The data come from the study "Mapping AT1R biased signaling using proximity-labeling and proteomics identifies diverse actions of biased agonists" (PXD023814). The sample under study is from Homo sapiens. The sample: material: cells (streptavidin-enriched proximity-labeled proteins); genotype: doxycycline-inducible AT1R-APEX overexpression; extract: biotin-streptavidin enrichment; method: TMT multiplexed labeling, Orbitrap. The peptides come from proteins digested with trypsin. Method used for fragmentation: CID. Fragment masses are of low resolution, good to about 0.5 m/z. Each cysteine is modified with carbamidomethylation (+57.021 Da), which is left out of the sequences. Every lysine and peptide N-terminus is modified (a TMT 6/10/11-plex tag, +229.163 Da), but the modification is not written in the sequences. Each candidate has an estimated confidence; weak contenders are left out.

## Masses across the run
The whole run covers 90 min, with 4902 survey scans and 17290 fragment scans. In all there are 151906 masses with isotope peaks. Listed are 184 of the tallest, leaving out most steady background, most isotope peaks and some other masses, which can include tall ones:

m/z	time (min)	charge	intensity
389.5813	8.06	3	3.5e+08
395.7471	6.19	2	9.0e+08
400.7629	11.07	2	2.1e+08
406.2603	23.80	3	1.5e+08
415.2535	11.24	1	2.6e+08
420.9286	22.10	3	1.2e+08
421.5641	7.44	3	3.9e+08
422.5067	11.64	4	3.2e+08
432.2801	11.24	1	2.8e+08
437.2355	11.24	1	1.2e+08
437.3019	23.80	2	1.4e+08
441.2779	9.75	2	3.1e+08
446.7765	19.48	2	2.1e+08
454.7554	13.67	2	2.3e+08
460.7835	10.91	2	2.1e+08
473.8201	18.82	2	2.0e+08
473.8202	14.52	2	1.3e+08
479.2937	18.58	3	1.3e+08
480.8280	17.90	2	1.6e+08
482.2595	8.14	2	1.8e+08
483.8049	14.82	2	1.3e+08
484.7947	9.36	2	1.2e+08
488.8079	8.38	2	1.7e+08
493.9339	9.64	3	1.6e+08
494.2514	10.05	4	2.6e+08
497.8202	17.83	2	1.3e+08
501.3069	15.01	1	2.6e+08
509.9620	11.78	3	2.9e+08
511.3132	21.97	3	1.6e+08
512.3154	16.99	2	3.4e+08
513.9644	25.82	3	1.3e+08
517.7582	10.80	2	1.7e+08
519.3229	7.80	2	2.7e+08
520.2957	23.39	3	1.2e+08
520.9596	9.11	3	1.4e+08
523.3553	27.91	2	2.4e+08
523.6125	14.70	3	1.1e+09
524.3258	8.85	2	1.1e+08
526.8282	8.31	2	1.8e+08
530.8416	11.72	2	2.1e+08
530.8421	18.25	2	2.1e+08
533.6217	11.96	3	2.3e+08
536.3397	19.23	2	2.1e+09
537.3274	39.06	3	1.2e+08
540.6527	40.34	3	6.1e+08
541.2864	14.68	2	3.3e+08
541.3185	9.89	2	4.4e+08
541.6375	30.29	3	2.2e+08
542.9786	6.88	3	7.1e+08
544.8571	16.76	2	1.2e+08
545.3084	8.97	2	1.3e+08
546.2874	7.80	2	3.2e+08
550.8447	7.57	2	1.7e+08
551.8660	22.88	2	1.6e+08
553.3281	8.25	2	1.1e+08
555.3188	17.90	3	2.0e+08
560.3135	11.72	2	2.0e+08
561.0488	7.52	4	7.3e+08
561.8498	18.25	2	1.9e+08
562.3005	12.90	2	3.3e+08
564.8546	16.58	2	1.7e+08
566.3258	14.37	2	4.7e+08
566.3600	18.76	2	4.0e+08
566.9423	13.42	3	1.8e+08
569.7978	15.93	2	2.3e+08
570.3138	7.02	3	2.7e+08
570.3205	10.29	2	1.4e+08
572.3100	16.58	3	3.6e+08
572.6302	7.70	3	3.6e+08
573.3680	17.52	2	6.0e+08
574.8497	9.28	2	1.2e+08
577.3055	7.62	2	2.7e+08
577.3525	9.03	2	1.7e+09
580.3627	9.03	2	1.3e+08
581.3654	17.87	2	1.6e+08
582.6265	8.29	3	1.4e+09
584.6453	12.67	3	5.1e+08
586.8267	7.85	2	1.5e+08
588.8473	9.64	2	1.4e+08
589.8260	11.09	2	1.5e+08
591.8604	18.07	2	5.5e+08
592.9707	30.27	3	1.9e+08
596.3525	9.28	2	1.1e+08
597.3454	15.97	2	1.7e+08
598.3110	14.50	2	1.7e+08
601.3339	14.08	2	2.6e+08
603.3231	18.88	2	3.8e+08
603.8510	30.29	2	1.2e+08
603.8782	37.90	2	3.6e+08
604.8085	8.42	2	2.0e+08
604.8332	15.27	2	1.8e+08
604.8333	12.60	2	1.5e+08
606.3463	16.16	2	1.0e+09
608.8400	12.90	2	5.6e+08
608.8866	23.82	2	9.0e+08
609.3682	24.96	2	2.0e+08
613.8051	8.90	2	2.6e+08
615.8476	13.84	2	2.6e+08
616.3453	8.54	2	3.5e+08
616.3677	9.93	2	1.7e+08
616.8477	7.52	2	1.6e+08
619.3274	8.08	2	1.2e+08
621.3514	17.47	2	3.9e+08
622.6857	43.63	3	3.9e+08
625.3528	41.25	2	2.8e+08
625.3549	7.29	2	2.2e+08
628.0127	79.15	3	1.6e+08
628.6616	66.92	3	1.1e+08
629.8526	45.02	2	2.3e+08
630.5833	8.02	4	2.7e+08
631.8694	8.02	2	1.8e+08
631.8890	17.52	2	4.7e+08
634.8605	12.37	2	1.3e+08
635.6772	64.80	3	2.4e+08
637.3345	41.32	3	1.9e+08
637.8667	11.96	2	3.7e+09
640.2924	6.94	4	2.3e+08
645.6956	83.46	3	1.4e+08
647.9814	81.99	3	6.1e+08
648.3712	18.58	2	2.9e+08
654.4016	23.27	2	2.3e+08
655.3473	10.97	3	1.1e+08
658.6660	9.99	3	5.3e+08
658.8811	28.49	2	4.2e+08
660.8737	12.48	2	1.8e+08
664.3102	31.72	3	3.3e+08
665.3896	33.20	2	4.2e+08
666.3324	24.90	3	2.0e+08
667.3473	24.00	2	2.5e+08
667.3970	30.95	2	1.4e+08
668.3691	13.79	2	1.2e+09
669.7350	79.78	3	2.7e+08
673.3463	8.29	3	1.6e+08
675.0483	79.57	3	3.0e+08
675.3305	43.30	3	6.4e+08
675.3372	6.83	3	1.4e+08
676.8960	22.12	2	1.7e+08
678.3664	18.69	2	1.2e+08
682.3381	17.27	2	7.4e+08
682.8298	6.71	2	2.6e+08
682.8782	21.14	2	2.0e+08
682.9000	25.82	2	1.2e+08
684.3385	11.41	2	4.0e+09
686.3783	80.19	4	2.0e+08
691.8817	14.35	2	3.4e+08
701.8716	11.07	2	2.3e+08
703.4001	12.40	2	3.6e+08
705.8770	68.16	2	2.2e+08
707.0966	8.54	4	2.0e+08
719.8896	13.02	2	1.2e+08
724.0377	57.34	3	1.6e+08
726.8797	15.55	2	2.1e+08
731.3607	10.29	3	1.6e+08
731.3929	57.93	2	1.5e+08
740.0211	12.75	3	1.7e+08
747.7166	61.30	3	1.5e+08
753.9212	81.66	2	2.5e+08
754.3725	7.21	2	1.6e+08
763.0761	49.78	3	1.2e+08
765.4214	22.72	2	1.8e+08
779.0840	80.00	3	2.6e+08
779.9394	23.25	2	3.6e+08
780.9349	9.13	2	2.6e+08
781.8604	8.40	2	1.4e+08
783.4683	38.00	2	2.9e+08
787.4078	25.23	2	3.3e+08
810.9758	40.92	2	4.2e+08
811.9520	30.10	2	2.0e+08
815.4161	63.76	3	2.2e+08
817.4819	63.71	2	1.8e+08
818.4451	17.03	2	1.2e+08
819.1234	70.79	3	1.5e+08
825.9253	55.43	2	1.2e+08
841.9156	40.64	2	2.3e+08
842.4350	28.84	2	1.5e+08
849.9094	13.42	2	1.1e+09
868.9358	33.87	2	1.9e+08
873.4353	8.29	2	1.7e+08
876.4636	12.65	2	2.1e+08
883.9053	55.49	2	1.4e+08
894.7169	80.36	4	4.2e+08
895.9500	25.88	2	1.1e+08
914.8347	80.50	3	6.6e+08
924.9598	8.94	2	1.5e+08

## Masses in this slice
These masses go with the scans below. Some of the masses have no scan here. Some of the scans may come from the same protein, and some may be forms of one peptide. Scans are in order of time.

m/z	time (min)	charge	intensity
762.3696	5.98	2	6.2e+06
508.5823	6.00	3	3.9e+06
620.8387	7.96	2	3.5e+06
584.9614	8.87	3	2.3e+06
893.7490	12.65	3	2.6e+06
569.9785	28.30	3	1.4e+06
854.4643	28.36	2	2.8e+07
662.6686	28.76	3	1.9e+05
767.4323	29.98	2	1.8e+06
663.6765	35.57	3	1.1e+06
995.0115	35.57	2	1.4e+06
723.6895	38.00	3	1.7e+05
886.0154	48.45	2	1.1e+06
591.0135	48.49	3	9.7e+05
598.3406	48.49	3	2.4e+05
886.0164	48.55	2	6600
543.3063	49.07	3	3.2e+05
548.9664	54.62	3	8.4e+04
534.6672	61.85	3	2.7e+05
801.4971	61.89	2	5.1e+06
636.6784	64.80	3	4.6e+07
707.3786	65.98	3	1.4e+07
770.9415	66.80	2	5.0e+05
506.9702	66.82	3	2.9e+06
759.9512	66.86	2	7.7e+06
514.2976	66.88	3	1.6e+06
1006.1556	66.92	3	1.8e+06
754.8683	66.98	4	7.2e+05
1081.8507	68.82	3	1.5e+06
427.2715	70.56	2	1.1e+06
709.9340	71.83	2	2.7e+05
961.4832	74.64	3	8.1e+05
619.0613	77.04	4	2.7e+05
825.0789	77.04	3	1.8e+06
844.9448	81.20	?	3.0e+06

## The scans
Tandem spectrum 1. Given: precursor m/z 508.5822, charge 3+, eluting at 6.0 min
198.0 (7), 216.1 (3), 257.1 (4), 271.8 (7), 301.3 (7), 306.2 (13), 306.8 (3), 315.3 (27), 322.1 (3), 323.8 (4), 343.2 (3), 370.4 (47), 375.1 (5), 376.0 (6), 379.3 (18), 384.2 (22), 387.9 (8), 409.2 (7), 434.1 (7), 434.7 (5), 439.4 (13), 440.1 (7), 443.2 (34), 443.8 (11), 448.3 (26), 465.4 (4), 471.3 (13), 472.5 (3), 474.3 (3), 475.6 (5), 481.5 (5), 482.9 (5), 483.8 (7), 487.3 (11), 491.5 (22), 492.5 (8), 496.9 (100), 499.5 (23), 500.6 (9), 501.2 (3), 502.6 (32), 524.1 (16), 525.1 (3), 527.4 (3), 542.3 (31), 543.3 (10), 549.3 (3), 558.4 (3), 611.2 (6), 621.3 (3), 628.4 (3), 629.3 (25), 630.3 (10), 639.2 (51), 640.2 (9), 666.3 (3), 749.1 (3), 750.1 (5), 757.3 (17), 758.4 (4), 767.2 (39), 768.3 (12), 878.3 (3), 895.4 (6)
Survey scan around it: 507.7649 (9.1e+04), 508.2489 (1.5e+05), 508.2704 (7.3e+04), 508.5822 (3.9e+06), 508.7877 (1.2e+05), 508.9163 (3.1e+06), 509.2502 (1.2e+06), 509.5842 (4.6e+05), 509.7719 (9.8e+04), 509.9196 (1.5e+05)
ID: IQASQQDDSM[+15.9949]R, 0.99
Protein: Lipolysis-stimulated lipoprotein receptor (LSR, Q86X29)
Peak assignments: 639.2 is y5; 370.4 is b5-H2O^2; 767.2 is y6; 443.2 is b6^2 or a2; 502.6 is precursor-H2O^3; 542.3 is b3; 315.3 is a1 or b4^2; 448.3 is y7^2; 629.3 is b4; 384.2 is y6^2; 379.3 is b5^2; 757.3 is b5; 524.1 is y4; 471.3 is b2; 768.3 is y6+i; 630.3 is b4+i; 543.3 is b3+i; 640.2 is y5+i; 409.2 is y3; 895.4 is y7; 758.4 is b5+i; 525.1 is y4+i; 558.4 is b8^2; 472.5 is b2+i; 343.2 is b1; 322.1 is y2

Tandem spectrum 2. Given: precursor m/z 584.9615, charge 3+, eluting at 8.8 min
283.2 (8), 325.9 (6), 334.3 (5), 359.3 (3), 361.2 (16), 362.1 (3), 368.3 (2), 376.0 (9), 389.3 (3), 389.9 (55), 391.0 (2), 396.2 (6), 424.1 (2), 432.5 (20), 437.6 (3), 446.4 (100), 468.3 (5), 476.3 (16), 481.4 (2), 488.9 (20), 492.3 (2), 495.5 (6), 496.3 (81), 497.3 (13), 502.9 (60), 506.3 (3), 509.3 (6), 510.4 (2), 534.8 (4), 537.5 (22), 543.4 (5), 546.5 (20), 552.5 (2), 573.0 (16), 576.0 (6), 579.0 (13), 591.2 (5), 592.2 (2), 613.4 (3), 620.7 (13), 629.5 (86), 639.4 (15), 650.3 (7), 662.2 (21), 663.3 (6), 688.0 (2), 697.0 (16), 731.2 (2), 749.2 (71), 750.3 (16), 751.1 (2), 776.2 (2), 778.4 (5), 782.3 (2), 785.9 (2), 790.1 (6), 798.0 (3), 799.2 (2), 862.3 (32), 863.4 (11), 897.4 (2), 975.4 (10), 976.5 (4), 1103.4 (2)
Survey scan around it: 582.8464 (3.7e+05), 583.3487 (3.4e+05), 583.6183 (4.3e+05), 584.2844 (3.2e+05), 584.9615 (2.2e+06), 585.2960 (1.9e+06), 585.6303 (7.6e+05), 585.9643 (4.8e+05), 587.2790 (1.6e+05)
ID: EHPGQLLSADDGER, 0.99
Protein: Protein naked cuticle homolog 2 (NKD2, Q969F2)
Peak assignments: 446.4 is b6^2; 629.5 is y12^2; 496.3 is b2; 749.2 is y7; 502.9 is b7^2; 389.9 is b5^2; 862.3 is y8; 537.5 is b8-H2O^2; 662.2 is y6; 546.5 is b8^2; 750.3 is y7+i; 573.0 is b9-H2O^2; 697.0 is b11^2; 361.2 is y3; 476.3 is y4; 639.4 is b10^2; 497.3 is b2+i; 579.0 is precursor-H2O^3; 863.4 is y8+i; 975.4 is y9; 650.3 is b4; 790.1 is b13^2; 663.3 is y6+i; 591.2 is y5; 543.4 is y10-H2O^2; 468.3 is a2; 778.4 is b5; 976.5 is y9+i; 359.3 is b1; 362.1 is y3+i; 592.2 is y5+i; 1103.4 is y10

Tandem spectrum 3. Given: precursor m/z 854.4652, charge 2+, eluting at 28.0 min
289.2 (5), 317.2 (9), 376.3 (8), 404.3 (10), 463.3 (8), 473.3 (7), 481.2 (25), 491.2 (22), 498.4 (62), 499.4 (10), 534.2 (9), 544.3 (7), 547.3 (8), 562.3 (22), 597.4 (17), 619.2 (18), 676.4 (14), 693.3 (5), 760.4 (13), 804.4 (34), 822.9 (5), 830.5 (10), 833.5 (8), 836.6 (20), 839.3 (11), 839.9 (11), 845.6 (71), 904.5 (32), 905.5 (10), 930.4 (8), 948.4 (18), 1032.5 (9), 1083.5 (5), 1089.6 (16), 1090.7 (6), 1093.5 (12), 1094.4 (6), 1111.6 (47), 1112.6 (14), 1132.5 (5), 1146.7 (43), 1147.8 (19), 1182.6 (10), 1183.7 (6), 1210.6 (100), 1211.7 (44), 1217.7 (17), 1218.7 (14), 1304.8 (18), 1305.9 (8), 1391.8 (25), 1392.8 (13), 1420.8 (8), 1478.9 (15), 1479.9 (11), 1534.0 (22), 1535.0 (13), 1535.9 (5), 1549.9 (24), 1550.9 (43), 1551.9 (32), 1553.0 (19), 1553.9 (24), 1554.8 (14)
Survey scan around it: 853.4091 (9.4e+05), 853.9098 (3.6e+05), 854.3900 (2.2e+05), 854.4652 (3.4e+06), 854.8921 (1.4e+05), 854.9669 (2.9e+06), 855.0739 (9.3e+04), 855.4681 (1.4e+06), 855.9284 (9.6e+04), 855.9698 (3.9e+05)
ID: SSSAGGQGSYVPLLR, 0.99
Protein: Lipolysis-stimulated lipoprotein receptor (LSR, Q86X29)
Peak assignments: 1210.6 is b11; 845.6 is precursor-H2O^2; 498.4 is y4; 1111.6 is b10; 1211.7 is b11+i; 1146.7 is y11; 804.4 is b7; 904.5 is y8; 481.2 is y4-NH3; 1391.8 is y14; 1534.0 is b14; 562.3 is b4; 491.2 is b3; 1147.8 is y11+i; 1304.8 is y13; 619.2 is b5; 948.4 is b9; 1217.7 is y12; 597.4 is y5; 1089.6 is y10; 676.4 is b6; 1112.6 is b10+i; 1218.7 is y12+i; 760.4 is y6; 1535.0 is b14+i; 1392.8 is y14+i; 1093.5 is b10-H2O; 404.3 is b2; 499.4 is y4+i; 830.5 is y7-NH3; 905.5 is y8+i; 317.2 is b1; 534.2 is a4; 1032.5 is y9; 463.3 is a3; 1420.8 is b13; 376.3 is a2; 930.4 is b9-H2O; 1305.9 is y13+i; 833.5 is a8; 473.3 is b3-H2O; 544.3 is b4-H2O; 1090.7 is y10+i; 289.2 is a1; 1083.5 is a10

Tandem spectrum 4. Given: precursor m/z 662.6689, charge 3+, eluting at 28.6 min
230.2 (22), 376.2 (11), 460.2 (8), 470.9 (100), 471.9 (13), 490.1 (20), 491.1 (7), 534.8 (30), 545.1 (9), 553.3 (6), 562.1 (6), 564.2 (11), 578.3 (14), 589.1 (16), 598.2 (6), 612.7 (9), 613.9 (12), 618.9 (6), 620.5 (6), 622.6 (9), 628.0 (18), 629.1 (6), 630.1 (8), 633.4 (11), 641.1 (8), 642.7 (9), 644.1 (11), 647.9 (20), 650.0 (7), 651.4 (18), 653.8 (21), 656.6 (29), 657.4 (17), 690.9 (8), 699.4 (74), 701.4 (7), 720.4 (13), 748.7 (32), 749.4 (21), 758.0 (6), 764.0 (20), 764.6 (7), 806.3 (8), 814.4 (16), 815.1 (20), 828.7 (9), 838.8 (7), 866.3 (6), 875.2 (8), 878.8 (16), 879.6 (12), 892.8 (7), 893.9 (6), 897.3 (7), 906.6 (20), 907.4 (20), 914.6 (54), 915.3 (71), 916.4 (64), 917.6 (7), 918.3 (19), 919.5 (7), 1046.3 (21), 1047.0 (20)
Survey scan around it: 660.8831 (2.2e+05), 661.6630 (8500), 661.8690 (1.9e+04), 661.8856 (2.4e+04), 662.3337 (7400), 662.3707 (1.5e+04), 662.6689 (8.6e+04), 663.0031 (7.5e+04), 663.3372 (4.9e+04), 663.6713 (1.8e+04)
ID: none found

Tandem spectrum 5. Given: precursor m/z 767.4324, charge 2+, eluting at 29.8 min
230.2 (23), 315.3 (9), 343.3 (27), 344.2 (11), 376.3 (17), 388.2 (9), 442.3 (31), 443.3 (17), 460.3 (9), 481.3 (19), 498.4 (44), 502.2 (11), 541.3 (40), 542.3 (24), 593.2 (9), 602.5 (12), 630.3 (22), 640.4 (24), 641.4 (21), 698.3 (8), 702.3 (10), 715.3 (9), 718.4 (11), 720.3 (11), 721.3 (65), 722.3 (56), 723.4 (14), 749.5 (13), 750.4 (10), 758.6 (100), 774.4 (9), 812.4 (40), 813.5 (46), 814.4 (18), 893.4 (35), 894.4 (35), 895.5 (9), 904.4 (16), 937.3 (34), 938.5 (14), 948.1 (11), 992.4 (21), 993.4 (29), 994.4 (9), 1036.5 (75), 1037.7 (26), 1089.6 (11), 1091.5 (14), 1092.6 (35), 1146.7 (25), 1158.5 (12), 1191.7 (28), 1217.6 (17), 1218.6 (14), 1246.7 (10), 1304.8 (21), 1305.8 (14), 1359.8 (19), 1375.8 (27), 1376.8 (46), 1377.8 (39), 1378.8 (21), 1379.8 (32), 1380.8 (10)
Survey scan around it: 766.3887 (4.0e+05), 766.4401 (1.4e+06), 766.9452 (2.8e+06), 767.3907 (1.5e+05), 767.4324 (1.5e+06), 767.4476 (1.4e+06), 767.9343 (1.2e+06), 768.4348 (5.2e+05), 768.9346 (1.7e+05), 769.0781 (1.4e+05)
Against scan 3, this peptide measures about 174.07 Da lighter. The peaks in common include that scan's y4, y8, y10, y11 and y12. Moved by the same mass: scan 3's b4 to 388.2 (b2 here), b6 to 502.2 (b4 here), b7 to 630.3 (b5 here), b9 to 774.4 (b7 here), b10 to 937.3 (b8 here).
ID: SAGGQGSYVPLLR, 0.99
Protein: Lipolysis-stimulated lipoprotein receptor (LSR, Q86X29)
Peak assignments: 758.6 is precursor-H2O^2; 1036.5 is b9; 498.4 is y4; 937.3 is b8; 1037.7 is b9+i; 1146.7 is y11; 630.3 is b5; 1359.8 is b12; 481.3 is y4-NH3; 1217.6 is y12; 904.4 is y8; 1218.6 is y12+i; 938.5 is b8+i; 502.2 is b4; 1089.6 is y10; 1246.7 is b11; 774.4 is b7; 388.2 is b2

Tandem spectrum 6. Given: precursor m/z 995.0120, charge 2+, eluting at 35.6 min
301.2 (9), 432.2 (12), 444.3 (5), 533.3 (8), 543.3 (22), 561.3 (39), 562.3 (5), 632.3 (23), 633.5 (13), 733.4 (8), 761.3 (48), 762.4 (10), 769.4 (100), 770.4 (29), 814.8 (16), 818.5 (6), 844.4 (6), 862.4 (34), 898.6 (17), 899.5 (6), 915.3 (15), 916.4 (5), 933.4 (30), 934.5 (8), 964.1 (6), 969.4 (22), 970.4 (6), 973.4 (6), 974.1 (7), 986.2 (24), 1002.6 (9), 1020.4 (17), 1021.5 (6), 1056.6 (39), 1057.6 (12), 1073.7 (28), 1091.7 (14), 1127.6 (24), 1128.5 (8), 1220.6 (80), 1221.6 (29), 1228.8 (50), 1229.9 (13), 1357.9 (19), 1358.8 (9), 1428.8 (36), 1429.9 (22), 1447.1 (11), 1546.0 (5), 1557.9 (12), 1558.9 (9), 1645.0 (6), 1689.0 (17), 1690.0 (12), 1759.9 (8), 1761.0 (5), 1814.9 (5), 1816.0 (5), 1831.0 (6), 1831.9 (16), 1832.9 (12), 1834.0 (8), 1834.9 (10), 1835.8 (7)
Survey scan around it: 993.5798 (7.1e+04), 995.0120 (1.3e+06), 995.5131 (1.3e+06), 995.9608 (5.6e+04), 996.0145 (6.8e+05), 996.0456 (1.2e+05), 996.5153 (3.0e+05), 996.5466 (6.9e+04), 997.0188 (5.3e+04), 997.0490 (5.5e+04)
ID: AMEAETASAEPEVVLGR, 0.99
Protein: Leucine-rich repeat and fibronectin type III domain-containing protein 1 (LRFN1, Q9P244)
Peak assignments: 769.4 is y7; 1220.6 is b10; 1228.8 is y12; 761.3 is b5; 561.3 is b3; 1056.6 is y10; 1428.8 is y14; 862.4 is b6; 933.4 is b7; 1221.6 is b10+i; 770.4 is y7+i; 1073.7 is b9-H2O; 986.2 is precursor-H2O^2; 1127.6 is y11; 632.3 is b4; 1429.9 is y14+i; 543.3 is y5 or b3-H2O; 969.4 is y9; 1357.9 is y13; 1020.4 is b8; 898.6 is y8; 1689.0 is y16; 915.3 is b7-H2O; 1091.7 is b9; 1229.9 is y12+i; 1057.6 is y10+i; 1690.0 is y16+i; 1557.9 is y15; 432.2 is b2; 762.4 is b5+i; 1002.6 is b8-H2O; 1358.8 is y13+i; 301.2 is b1; 1558.9 is y15+i; 934.5 is b7+i; 733.4 is a5; 1128.5 is y11+i; 533.3 is a3; 844.4 is b6-H2O; 970.4 is y9+i; 899.5 is y8+i; 1021.5 is b8+i; 444.3 is y4; 1546.0 is b13; 1814.9 is b16; 1816.0 is b16+i; 562.3 is b3+i; 916.4 is b7-H2O+i

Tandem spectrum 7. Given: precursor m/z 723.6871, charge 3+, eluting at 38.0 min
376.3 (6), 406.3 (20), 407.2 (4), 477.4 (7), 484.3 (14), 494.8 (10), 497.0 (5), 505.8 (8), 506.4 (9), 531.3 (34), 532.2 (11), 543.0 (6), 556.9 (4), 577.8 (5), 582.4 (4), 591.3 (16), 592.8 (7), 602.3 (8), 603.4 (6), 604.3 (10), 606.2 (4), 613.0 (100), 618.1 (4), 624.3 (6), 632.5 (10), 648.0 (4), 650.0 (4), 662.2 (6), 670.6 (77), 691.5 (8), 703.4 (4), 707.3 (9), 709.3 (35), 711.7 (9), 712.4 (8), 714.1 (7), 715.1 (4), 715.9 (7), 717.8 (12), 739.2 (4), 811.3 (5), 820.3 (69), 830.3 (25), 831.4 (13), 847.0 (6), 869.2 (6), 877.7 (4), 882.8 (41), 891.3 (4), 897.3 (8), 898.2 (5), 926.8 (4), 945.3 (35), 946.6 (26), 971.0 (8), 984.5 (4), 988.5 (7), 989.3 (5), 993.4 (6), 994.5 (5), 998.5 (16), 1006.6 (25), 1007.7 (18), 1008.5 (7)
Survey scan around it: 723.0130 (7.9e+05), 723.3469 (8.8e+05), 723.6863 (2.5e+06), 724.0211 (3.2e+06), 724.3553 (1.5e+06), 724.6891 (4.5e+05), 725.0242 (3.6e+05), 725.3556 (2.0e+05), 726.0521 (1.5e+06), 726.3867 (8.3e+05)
ID: no peptide assigned

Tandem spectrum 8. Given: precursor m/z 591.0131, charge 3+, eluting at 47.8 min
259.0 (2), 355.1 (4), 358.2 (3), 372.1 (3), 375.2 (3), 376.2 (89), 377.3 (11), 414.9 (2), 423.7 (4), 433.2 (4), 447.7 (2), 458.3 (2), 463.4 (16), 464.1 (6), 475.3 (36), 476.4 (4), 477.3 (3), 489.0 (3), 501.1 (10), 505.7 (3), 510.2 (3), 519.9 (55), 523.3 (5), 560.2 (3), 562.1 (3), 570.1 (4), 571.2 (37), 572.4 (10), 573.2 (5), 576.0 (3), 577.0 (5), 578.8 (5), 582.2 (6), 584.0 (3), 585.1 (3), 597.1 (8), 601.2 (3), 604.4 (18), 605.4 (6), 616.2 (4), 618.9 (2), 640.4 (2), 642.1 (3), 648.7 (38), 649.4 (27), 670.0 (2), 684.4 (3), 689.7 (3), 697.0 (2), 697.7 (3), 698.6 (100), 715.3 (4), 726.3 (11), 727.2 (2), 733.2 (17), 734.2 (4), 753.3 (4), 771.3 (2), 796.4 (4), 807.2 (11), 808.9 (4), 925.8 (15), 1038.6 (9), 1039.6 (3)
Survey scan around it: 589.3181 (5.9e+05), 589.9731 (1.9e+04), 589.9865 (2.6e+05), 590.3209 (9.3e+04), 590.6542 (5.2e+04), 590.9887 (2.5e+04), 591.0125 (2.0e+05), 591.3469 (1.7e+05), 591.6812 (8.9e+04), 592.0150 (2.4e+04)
ID: EVIPQEIEEVK, 0.99
Protein: Dystonin (DST, Q03001)
Peak assignments: 698.6 is b10^2; 376.2 is y1; 519.9 is b7^2; 648.7 is b9^2; 571.2 is b3; 475.3 is y2; 604.4 is y3; 733.2 is y4; 463.4 is b6^2; 377.3 is y1+i; 572.4 is b3+i; 1038.6 is b7; 605.4 is y3+i; 476.4 is y2+i; 734.2 is y4+i; 796.4 is b5; 1039.6 is b7+i

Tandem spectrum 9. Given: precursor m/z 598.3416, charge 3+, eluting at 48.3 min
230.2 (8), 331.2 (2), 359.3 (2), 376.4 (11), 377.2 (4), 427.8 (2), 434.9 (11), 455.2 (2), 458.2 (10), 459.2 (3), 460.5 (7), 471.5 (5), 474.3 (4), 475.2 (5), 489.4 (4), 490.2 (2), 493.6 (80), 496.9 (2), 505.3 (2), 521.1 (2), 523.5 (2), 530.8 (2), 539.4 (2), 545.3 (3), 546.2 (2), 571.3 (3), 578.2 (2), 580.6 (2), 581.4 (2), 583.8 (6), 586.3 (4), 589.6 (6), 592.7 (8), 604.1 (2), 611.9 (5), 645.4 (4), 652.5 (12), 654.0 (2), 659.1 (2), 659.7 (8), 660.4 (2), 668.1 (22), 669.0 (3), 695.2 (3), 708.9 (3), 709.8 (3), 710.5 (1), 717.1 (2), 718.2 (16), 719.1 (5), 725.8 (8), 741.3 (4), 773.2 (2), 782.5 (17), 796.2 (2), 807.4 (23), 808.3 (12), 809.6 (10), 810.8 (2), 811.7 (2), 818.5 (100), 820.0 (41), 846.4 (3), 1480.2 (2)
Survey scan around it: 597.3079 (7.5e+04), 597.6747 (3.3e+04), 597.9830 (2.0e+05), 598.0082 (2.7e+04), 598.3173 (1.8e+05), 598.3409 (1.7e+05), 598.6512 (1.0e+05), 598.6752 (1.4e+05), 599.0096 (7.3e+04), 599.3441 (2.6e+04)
Against scan 8, this peptide measures about 21.99 Da heavier. Recurring here: scan 8's b3, y1 and y2. Shifted by that mass, divided by the ion's charge: scan 8's b9^2 to 659.7.
ID: EVIPQEIEEVK with a sodium ion in place of a proton (+21.982 Da) (unlocalised), 0.70; EDDENAGKVK isolated at M+1, 0.10
The evidence is split between these peptides.
Protein: Dystonin (DST, Q03001), if the peptide is right
Peak assignments (top candidate): 668.1 is y9^2 or b4; 718.2 is y10^2; 376.4 is y1; 434.9 is y5^2; 458.2 is b2; 659.7 is b9^2; 475.2 is y2; 611.9 is y8^2; 377.2 is y1+i; 571.3 is b3; 459.2 is b2+i; 708.9 is y10-H2O^2

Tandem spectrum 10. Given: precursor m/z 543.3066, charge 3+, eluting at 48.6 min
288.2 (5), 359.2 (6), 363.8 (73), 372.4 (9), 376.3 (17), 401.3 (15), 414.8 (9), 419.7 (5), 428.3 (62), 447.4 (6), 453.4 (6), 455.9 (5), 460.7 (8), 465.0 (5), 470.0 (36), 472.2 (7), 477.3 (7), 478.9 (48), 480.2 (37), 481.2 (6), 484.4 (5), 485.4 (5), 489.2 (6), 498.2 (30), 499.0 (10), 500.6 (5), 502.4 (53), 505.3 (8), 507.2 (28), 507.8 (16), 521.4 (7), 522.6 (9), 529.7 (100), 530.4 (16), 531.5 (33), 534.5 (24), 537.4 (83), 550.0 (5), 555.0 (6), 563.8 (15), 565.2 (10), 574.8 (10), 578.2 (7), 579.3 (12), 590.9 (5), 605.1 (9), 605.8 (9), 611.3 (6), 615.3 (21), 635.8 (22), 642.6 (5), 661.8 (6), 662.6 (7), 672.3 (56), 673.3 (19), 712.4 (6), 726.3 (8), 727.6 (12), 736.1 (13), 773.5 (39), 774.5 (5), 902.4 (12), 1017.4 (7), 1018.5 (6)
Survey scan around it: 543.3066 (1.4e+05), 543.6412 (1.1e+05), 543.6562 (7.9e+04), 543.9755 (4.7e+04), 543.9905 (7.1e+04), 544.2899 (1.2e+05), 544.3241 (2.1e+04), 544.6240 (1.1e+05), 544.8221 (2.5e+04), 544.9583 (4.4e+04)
ID: IHMDETGLTILR, 0.99
Protein: Protein unc-13 homolog B (UNC13B, O14795)
Peak assignments: 537.4 is precursor-H2O^3; 363.8 is b4^2; 428.3 is b5^2; 672.3 is y6; 502.4 is y4; 478.9 is b6^2; 773.5 is y7; 480.2 is b2; 498.2 is b7-H2O^2; 507.2 is b7^2; 615.3 is y5; 673.3 is y6+i; 563.8 is b8^2; 401.3 is y3; 727.6 is b11^2; 902.4 is y8; 574.8 is y10^2; 726.3 is b4; 1017.4 is y9; 611.3 is b3; 481.2 is b2+i; 1018.5 is y9+i; 774.5 is y7+i; 288.2 is y2

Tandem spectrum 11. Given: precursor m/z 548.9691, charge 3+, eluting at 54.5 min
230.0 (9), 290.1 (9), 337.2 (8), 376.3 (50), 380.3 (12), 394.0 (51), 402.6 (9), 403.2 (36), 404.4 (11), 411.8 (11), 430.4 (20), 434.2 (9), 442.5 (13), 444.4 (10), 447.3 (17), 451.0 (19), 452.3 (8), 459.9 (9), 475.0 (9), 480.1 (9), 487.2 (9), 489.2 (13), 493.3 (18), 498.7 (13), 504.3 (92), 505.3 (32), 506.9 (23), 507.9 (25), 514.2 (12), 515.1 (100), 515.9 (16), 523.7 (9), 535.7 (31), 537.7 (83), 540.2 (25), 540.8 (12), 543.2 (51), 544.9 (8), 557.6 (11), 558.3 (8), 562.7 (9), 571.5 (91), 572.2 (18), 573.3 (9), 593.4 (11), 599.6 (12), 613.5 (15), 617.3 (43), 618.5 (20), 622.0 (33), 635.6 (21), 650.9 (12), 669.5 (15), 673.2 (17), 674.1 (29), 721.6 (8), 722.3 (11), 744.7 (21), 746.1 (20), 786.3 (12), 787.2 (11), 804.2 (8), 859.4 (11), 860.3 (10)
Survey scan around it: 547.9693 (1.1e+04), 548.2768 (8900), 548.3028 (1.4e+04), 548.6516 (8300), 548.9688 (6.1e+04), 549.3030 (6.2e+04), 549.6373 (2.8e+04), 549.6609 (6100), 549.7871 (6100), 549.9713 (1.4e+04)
ID: WQELNQLTIDR, 0.98
Protein: Dystonin (DST, Q03001)
Peak assignments: 515.1 is b6^2; 504.3 is y4; 571.5 is b7^2; 543.2 is precursor-H2O^3; 617.3 is y5; 403.2 is y3; 622.0 is b8^2; 505.3 is y4+i; 430.4 is y7^2; 451.0 is b5^2; 786.3 is b4; 404.4 is y3+i; 859.4 is y7; 290.1 is y2; 487.2 is y4-NH3 or y8^2

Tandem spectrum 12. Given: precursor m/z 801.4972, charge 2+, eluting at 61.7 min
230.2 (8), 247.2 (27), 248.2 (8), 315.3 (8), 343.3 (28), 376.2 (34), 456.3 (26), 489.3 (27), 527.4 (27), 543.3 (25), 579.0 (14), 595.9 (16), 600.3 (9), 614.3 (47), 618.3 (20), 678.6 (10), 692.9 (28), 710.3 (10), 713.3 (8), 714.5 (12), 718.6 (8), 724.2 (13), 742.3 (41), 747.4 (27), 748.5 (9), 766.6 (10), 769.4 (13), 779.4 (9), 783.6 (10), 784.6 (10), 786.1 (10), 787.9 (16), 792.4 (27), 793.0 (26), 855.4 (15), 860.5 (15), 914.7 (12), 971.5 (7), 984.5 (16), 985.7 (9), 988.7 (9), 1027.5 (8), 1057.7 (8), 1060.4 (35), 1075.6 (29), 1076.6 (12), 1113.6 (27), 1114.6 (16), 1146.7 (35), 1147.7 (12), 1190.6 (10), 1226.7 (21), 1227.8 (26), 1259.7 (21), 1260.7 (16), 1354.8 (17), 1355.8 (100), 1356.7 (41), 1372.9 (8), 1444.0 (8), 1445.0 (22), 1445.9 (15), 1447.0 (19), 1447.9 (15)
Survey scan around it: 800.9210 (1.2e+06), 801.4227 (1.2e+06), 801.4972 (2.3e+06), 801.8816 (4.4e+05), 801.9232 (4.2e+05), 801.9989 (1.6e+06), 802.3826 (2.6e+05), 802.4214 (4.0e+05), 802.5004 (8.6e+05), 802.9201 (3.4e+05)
ID: LLASQLEEIK, 0.99
Protein: Leucine zipper protein 1 (LUZP1, Q86V48)
Peak assignments: 614.3 is b4; 742.3 is b5; 1146.7 is y8; 376.2 is y1; 1075.6 is y7; 343.3 is b1; 747.4 is y4; 489.3 is y2; 792.4 is precursor-H2O^2; 527.4 is b3; 1113.6 is b8; 456.3 is b2; 1259.7 is y9; 1226.7 is b9; 618.3 is y3; 1260.7 is y9+i; 984.5 is b7; 1114.6 is b8+i; 860.5 is y5; 855.4 is b6; 1076.6 is y7+i; 1147.7 is y8+i; 748.5 is y4+i; 985.7 is b7+i; 600.3 is y3-H2O; 988.7 is y6; 315.3 is a1; 1057.7 is y7-H2O; 971.5 is y6-NH3

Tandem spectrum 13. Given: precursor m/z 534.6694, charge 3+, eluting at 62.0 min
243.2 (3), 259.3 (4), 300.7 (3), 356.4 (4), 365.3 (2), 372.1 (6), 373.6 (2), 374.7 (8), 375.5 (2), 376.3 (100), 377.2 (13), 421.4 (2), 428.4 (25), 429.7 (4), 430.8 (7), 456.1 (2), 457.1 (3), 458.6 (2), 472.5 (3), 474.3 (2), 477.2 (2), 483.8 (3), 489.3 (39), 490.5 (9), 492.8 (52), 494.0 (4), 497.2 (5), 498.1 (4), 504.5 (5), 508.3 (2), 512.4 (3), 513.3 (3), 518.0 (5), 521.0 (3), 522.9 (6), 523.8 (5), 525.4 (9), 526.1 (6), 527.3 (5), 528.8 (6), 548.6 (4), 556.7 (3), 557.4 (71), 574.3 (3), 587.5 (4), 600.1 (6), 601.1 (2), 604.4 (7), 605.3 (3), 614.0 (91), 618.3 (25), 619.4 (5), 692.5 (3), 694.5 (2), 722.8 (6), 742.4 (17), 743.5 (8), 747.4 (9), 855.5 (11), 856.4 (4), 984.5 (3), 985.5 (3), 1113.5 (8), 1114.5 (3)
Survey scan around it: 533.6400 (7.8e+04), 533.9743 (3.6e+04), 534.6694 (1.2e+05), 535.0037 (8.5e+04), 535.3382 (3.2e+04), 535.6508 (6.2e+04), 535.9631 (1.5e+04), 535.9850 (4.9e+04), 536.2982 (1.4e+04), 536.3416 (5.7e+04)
Same neutral mass as scan 12, in a different charge state and at about the same time. Recurring here: that scan's b5, b6, b7, b8, y1, y2, y3 and y4.
ID: LLASQLEEIK, 0.99
Protein: Leucine zipper protein 1 (LUZP1, Q86V48)
Peak assignments: 376.3 is y1; 614.0 is b9^2; 557.4 is b8^2; 492.8 is b7^2; 489.3 is y2; 428.4 is b6^2; 618.3 is y3; 742.4 is b5; 377.2 is y1+i; 855.5 is b6; 490.5 is y2+i; 747.4 is y4; 1113.5 is b8; 743.5 is b5+i; 430.8 is y5^2; 619.4 is y3+i; 856.4 is b6+i; 1114.5 is b8+i; 984.5 is b7

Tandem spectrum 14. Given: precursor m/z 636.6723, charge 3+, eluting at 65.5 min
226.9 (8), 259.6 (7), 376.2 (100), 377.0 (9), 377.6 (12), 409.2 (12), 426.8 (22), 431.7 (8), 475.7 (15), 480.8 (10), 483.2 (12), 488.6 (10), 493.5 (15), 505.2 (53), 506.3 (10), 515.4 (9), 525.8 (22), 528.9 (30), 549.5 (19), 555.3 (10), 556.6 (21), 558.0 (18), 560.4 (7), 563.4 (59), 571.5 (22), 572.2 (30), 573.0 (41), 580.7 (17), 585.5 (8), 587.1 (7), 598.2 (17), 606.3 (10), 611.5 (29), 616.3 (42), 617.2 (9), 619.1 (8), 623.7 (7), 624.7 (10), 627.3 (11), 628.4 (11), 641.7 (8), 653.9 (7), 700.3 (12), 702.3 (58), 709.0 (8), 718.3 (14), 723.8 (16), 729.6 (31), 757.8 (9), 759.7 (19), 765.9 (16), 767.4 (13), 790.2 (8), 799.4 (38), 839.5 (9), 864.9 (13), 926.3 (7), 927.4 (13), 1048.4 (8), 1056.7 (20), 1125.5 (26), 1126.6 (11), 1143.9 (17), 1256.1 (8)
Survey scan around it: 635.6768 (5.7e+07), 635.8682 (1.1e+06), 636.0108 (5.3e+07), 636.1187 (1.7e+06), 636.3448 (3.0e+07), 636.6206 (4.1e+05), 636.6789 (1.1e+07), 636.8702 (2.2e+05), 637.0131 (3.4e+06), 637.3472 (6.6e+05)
ID: LEDLVQESMEEK, 0.99
Protein: Dystonin (DST, Q03001)
Peak assignments: 376.2 is y1; 563.4 is b8-H2O^2; 702.3 is b10^2; 505.2 is y2; 616.3 is y3-H2O; 799.4 is b5; 572.2 is b8^2; 528.9 is b7^2; 1125.5 is b8-H2O; 426.8 is y5^2; 1056.7 is b7; 927.4 is b6; 767.4 is b11^2; 700.3 is b4; 1126.6 is b8-H2O+i; 555.3 is y7^2; 506.3 is y2+i; 757.8 is b11-H2O^2; 617.2 is y3-H2O+i; 587.1 is b3

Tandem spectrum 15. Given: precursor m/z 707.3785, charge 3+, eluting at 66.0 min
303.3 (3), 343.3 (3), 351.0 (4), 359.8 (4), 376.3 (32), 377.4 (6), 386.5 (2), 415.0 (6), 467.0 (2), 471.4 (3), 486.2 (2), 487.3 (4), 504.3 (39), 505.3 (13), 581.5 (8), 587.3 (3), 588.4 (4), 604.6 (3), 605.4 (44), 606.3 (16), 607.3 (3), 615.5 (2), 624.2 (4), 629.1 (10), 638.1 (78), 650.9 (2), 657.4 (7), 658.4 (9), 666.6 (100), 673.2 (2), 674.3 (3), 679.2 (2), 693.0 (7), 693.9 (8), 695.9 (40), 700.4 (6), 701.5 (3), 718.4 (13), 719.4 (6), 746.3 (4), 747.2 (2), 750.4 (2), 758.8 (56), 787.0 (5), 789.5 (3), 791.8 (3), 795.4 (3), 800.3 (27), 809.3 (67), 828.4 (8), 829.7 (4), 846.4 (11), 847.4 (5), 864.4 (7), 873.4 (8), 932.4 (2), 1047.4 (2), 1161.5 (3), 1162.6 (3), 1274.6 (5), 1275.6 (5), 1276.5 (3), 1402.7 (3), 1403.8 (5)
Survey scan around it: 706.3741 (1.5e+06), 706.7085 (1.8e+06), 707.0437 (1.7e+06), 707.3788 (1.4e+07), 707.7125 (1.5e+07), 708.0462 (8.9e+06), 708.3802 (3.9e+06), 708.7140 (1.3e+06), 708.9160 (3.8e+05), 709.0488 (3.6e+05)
ID: ICDQWDNLGALTQK, 0.99
Protein: Alpha-actinin-1 (ACTN1, P12814)
Peak assignments: 666.6 is b9^2; 638.1 is b8^2; 809.3 is y12^2 or b12^2; 758.8 is b11^2; 605.4 is y3; 504.3 is y2; 376.3 is y1; 606.3 is y3+i; 718.4 is y4; 505.3 is y2+i; 846.4 is y6; 629.1 is b8-H2O^2 or b8-NH3^2; 581.5 is b7^2; 873.4 is b13^2; 828.4 is y6-H2O; 719.4 is y4+i; 377.4 is y1+i; 700.4 is y4-H2O; 847.4 is y6+i; 1274.6 is b8; 487.3 is y2-NH3; 359.8 is y4^2; 746.3 is b4; 588.4 is y3-NH3; 701.5 is y4-H2O+i; 1402.7 is b10; 303.3 is y3^2; 587.3 is y3-H2O; 343.3 is b1; 789.5 is y5; 1161.5 is b7; 1047.4 is b6; 932.4 is b5; 747.2 is b4+i

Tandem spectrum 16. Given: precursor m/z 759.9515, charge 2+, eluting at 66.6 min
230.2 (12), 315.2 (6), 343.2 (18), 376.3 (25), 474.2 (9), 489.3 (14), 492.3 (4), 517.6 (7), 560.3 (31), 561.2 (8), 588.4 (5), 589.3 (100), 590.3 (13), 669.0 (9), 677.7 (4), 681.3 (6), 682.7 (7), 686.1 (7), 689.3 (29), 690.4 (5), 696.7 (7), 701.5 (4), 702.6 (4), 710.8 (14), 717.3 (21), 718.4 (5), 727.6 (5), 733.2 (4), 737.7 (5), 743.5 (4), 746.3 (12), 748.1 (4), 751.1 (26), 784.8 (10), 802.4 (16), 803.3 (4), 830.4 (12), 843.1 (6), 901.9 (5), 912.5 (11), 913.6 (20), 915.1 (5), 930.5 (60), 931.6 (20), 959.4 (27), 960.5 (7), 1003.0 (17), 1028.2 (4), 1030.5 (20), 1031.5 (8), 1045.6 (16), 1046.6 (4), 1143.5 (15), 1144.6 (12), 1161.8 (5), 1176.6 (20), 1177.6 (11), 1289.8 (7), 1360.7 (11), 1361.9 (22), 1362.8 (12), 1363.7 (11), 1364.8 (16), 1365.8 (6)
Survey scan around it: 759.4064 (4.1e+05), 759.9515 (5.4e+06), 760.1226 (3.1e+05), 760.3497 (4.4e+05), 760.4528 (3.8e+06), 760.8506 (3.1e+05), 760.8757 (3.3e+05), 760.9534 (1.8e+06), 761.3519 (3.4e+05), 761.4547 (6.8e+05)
ID: LMDQLEALK, 0.99
Protein: Vacuolar protein sorting-associated protein VTA1 homolog (VTA1, Q9NP79)
Peak assignments: 589.3 is b3; 930.5 is y6; 560.3 is y3; 689.3 is y4; 959.4 is b6; 751.1 is precursor-H2O^2; 376.3 is y1; 717.3 is b4; 913.6 is y6-NH3; 1176.6 is y8; 1030.5 is b7; 931.6 is y6+i; 343.2 is b1; 802.4 is y5; 1045.6 is y7; 1143.5 is b8; 489.3 is y2; 590.3 is b3+i; 1144.6 is b8+i; 830.4 is b5; 912.5 is y6-H2O; 1177.6 is y8+i; 474.2 is b2; 1031.5 is b7+i; 960.5 is b6+i; 315.2 is a1; 690.4 is y4+i; 718.4 is b4+i; 1046.6 is y7+i; 803.3 is y5+i

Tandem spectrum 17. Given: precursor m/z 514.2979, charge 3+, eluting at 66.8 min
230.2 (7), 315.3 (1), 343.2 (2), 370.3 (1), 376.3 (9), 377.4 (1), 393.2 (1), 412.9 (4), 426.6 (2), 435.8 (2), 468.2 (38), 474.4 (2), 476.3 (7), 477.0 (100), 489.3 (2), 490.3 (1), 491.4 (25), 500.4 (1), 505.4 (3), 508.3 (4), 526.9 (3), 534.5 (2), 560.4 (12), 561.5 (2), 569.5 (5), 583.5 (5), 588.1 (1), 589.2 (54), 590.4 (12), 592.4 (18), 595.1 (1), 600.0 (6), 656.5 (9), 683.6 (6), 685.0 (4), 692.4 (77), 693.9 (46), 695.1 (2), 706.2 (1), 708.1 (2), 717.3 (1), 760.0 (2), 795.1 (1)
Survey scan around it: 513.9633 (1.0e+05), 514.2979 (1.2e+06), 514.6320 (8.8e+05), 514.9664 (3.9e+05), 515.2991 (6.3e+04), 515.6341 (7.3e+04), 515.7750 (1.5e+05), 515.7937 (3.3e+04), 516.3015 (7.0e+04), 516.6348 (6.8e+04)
Relative to scan 16, this peptide measures about 21.98 Da heavier. The peaks in common include scan 16's b1, b3, y1, y2 and y3.
ID: LMDQLEALK and a sodium ion in place of a proton (+21.982 Da), position not fixed by the fragments, 0.90
Protein: Vacuolar protein sorting-associated protein VTA1 homolog (VTA1, Q9NP79)
Peak assignments: 477.0 is y6^2; 589.2 is b3; 491.4 is b6^2; 560.4 is y3; 590.4 is b3+i; 376.3 is y1; 600.0 is y8^2; 583.5 is b8^2; 508.3 is precursor-H2O^3; 412.9 is y5^2; 526.9 is b7^2; 343.2 is b1; 489.3 is y2; 561.5 is y3+i; 377.4 is y1+i

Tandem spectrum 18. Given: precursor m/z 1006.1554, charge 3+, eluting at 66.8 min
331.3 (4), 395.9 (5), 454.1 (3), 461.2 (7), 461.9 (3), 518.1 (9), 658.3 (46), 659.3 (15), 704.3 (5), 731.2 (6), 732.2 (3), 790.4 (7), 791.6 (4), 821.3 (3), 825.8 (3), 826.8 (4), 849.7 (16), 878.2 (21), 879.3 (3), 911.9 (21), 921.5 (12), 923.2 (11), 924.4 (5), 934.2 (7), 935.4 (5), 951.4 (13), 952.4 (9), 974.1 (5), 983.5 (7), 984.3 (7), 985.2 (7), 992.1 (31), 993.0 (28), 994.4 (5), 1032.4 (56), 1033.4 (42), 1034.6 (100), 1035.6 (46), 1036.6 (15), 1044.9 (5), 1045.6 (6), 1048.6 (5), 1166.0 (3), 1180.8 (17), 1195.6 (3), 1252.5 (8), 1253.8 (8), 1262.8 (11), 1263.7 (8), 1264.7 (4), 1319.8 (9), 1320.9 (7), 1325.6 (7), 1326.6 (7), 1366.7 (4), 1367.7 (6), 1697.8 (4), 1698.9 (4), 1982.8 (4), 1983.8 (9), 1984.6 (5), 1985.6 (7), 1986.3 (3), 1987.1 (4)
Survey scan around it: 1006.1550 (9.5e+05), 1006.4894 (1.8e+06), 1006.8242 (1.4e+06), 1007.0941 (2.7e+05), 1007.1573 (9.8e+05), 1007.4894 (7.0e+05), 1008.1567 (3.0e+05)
ID: TPPPPAMIPMGPAYNGYPGGYPGDVDR, 0.99
Protein: Lipolysis-stimulated lipoprotein receptor (LSR, Q86X29)
Peak assignments: 1034.6 is b8; 1032.4 is y10; 1035.6 is b8+i; 658.3 is y6; 1033.4 is y10+i; 992.1 is y19^2; 911.9 is b16^2; 878.2 is y17^2 or y8; 849.7 is y16^2; 659.3 is y6+i; 921.5 is b7; 1262.8 is b10; 518.1 is b8^2; 1319.8 is b11; 1263.7 is b10+i; 1252.5 is y12; 790.4 is b6; 1320.9 is b11+i; 1048.6 is y20^2; 1366.7 is y13; 1698.9 is y16+i; 1982.8 is y19; 1697.8 is y16; 791.6 is b6+i; 331.3 is b1; 825.8 is b14^2; 1195.6 is y11; 821.3 is y7

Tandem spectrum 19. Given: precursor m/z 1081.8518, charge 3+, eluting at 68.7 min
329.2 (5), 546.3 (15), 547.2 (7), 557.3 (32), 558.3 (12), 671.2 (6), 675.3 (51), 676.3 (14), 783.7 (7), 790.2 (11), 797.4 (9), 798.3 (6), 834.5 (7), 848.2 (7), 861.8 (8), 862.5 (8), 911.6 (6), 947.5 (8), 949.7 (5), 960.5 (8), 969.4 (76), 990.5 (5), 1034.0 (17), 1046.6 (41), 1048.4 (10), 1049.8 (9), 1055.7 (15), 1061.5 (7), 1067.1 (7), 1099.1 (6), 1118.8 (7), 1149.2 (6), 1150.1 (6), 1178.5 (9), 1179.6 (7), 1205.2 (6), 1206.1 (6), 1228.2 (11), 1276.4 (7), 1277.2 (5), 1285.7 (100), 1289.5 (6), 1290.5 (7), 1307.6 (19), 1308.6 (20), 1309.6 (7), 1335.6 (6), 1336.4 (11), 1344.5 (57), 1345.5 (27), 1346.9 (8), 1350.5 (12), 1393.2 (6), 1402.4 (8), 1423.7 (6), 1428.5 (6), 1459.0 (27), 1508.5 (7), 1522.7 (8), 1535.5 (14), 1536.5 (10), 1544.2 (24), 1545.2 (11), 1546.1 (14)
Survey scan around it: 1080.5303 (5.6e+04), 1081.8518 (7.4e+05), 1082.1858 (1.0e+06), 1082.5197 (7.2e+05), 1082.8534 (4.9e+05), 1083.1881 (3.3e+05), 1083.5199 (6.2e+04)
ID: VLDNYLTSPLPEEVDETSAEDEGVSQR plus a sodium ion in place of a proton (+21.982 Da), site not determined, 0.90
Protein: Chloride intracellular channel protein 1 (CLIC1, O00299)
Peak assignments: 969.4 is b15^2; 1344.5 is y24^2; 675.3 is y6; 557.3 is b3; 1307.6 is y12; 1034.0 is b16^2; 546.3 is y5; 676.3 is y6+i; 1535.5 is b26^2; 558.3 is b3+i; 790.2 is y7; 1048.4 is b7; 1178.5 is y11; 797.4 is b12^2; 861.8 is b13^2; 947.5 is b6; 1179.6 is y11+i; 547.2 is y5+i; 1290.5 is y12-NH3; 834.5 is b5; 1149.2 is y21^2; 1289.5 is y12-H2O; 911.6 is b14^2; 671.2 is b4; 949.7 is y17^2; 329.2 is b1; 990.5 is y9

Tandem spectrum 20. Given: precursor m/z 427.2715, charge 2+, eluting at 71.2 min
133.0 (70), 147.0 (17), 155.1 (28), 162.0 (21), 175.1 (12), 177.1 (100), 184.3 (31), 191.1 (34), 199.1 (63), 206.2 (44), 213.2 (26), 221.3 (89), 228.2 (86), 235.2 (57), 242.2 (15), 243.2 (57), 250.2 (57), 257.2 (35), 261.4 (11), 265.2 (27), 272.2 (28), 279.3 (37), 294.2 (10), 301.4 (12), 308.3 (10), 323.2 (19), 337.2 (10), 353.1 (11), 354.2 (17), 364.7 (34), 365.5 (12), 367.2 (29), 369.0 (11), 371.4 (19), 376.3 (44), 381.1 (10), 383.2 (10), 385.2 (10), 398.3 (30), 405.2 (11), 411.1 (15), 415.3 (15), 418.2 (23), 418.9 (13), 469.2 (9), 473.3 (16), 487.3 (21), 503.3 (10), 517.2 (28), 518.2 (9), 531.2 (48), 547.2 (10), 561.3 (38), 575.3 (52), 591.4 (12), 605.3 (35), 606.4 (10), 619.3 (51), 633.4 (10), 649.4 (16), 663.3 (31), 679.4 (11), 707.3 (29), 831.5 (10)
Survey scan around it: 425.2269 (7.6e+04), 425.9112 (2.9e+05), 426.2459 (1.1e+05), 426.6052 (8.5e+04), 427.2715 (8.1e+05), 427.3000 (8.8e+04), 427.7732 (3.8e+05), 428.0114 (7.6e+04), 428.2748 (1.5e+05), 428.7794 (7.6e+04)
ID: not identified

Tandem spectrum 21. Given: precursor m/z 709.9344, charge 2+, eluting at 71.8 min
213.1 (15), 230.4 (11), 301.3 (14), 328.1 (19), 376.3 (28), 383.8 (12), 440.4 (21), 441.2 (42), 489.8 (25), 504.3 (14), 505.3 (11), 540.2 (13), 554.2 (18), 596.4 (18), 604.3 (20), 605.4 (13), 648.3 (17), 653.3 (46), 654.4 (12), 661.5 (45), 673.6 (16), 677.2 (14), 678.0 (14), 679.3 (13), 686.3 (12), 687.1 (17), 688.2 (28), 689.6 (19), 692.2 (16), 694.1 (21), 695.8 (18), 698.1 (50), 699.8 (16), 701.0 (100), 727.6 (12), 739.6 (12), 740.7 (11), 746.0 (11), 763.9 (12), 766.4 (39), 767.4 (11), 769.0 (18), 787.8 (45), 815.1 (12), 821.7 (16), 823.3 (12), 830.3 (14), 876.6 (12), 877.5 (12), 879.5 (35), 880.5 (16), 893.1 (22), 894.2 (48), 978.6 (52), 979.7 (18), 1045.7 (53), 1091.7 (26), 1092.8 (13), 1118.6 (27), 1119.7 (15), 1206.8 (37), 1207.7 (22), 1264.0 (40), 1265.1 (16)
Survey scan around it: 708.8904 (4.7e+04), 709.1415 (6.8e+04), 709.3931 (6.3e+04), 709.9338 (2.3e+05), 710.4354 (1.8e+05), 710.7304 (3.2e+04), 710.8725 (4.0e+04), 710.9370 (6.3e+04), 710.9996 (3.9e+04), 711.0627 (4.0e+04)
ID: APVVGILVLDGH, 0.99
Protein: LLGL scribble cell polarity complex component 2 (LLGL2, Q6P1M3)
Peak assignments: 701.0 is precursor-H2O^2; 978.6 is b8; 653.3 is y6; 441.2 is y4; 766.4 is y7; 1206.8 is b10; 879.5 is b7; 1118.6 is y11; 1091.7 is b9; 1207.7 is b10+i; 328.1 is y3; 596.4 is b4; 979.7 is b8+i; 880.5 is b7+i; 213.1 is y2; 1119.7 is y11+i; 301.3 is b1; 1092.8 is b9+i; 540.2 is y5; 823.3 is y8; 383.8 is y7^2; 654.4 is y6+i; 767.4 is y7+i

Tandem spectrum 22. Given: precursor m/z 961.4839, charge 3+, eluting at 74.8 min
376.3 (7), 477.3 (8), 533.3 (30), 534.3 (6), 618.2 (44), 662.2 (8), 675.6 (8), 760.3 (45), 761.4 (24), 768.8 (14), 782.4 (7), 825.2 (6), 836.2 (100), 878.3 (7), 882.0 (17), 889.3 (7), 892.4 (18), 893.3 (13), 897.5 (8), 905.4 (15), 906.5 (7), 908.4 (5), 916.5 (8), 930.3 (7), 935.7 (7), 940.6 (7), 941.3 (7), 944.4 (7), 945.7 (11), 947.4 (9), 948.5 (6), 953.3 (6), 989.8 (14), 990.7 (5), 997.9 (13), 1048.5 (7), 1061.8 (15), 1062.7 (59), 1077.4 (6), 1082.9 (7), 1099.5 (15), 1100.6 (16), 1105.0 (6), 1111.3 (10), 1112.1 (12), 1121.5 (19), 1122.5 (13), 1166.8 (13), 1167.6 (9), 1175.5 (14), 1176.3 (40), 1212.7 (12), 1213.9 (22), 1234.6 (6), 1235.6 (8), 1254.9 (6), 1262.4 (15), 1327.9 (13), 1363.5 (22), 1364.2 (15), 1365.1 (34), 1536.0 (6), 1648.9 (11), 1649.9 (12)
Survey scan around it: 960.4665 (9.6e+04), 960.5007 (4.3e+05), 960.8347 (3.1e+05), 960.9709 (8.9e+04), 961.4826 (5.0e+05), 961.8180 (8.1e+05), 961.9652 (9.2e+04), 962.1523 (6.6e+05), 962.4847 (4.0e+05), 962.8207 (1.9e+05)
ID: MGDEGGESELLGEDLPLEPSVTK and a sodium ion in place of a proton (+21.982 Da), position not fixed by the fragments, 0.90
Protein: C-Jun-amino-terminal kinase-interacting protein 4 (SPAG9, O60271)
Peak assignments: 836.2 is b14^2; 760.3 is y5; 618.2 is b10^2; 533.3 is b3; 761.4 is y5+i; 1121.5 is b9; 892.4 is b15^2; 1099.5 is y8; 905.4 is b7; 1175.5 is y20^2; 989.8 is y16^2; 768.8 is y12^2; 1122.5 is b9+i; 997.9 is b17^2; 1166.8 is y20-H2O^2; 1212.7 is y9; 1649.9 is y13+i; 1648.9 is y13; 1111.3 is y19^2; 477.3 is y2; 662.2 is b4; 675.6 is y10^2; 376.3 is y1; 1082.9 is y18^2; 906.5 is b7+i; 534.3 is b3+i; 825.2 is y13^2; 1536.0 is y12; 1234.6 is b10

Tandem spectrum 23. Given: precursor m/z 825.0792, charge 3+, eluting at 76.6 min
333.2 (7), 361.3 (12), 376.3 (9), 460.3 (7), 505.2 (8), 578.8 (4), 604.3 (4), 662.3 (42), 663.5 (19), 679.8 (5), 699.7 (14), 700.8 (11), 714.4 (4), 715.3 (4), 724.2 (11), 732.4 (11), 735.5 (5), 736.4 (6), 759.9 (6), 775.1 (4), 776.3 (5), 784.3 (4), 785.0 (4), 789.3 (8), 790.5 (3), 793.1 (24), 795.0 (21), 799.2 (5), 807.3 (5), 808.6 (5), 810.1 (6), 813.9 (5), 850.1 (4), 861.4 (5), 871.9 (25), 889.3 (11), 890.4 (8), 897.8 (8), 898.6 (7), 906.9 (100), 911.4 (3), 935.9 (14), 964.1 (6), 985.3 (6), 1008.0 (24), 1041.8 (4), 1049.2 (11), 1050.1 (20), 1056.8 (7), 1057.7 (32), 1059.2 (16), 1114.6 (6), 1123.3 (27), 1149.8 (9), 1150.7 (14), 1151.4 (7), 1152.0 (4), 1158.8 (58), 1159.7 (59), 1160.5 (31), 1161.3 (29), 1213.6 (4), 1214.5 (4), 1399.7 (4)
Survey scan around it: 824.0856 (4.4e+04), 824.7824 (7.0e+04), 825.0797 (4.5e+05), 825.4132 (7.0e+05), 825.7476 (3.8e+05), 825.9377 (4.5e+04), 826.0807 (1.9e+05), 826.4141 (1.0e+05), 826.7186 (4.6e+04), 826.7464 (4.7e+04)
ID: MVSDINNAWGCLEQVEK plus a sodium ion in place of a proton (+21.982 Da), site not determined, 0.90
Protein: Alpha-actinin-1 (ACTN1, P12814)
Peak assignments: 906.9 is y13^2; 662.3 is b4; 871.9 is b13^2; 793.1 is y11^2; 935.9 is b14^2; 361.3 is b1; 732.4 is y4; 889.3 is b6; 376.3 is y1; 897.8 is y13-H2O^2 or y13-NH3^2; 505.2 is y2; 460.3 is b2; 333.2 is a1; 964.1 is y14^2; 1399.7 is y9; 1213.6 is y8; 714.4 is y4-H2O; 604.3 is y3; 850.1 is y12^2; 578.8 is y7^2

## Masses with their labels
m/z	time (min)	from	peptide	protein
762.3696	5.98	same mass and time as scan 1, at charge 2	IQASQQDDSM[+15.9949]R	LSR
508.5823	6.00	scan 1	IQASQQDDSM[+15.9949]R	LSR
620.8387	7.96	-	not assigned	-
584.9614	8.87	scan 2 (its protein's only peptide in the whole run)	EHPGQLLSADDGER	NKD2 (rests on one peptide)
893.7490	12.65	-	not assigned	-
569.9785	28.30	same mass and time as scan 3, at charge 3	SSSAGGQGSYVPLLR	LSR
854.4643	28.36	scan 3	SSSAGGQGSYVPLLR	LSR
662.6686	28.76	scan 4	not assigned	-
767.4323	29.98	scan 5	SAGGQGSYVPLLR	LSR
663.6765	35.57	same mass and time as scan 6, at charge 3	AMEAETASAEPEVVLGR	LRFN1
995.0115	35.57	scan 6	AMEAETASAEPEVVLGR	LRFN1
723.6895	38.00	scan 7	not assigned	-
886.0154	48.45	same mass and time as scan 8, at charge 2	EVIPQEIEEVK	DST
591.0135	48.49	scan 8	EVIPQEIEEVK	DST
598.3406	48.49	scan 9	EVIPQEIEEVK with a sodium ion in place of a proton (+21.982 Da); the site is not settled (uncertain)	DST, if the peptide is right
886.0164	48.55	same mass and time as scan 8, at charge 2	EVIPQEIEEVK	DST
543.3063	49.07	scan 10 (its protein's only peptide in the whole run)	IHMDETGLTILR	UNC13B (rests on one peptide)
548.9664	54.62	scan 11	WQELNQLTIDR	DST
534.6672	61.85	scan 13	LLASQLEEIK	LUZP1
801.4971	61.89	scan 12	LLASQLEEIK	LUZP1
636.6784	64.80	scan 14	LEDLVQESMEEK	DST
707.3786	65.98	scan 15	ICDQWDNLGALTQK	ACTN1
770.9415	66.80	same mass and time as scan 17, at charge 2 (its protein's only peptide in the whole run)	LMDQLEALK with a sodium ion in place of a proton (+21.982 Da); the site is not settled	VTA1 (rests on one peptide)
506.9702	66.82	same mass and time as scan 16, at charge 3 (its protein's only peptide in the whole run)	LMDQLEALK	VTA1 (rests on one peptide)
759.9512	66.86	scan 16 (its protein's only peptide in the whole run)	LMDQLEALK	VTA1 (rests on one peptide)
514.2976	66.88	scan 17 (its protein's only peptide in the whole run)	LMDQLEALK with a sodium ion in place of a proton (+21.982 Da); the site is not settled	VTA1 (rests on one peptide)
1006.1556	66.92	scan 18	TPPPPAMIPMGPAYNGYPGGYPGDVDR	LSR
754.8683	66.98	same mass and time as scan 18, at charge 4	TPPPPAMIPMGPAYNGYPGGYPGDVDR	LSR
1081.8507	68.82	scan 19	VLDNYLTSPLPEEVDETSAEDEGVSQR with a sodium ion in place of a proton (+21.982 Da) (unlocalised)	CLIC1
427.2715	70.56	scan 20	not assigned	-
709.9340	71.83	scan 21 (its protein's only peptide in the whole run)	APVVGILVLDGH	LLGL2 (rests on one peptide)
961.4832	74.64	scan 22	MGDEGGESELLGEDLPLEPSVTK + a sodium ion in place of a proton (+21.982 Da) (site open)	SPAG9
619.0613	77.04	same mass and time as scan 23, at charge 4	MVSDINNAWGCLEQVEK, carrying a sodium ion in place of a proton (+21.982 Da) at an undetermined site	ACTN1
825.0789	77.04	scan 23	MVSDINNAWGCLEQVEK, carrying a sodium ion in place of a proton (+21.982 Da) at an undetermined site	ACTN1
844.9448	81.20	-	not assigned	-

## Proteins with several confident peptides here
- Scans 1, 3, 5 and 18: 4 peptides of Lipolysis-stimulated lipoprotein receptor (LSR, Q86X29). These scans cover residues 336-377 and 393-403 of its 649 residues.
- Scans 8, 11 and 14: 3 peptides of Dystonin (DST, Q03001). These scans cover residues 843-854, 4606-4616 and 7060-7070 of its 7570 residues. Scan 9 may belong here too.
- Scans 15 and 23: 2 peptides of Alpha-actinin-1 (ACTN1, P12814). These scans cover residues 360-376 and 479-492 of its 892 residues.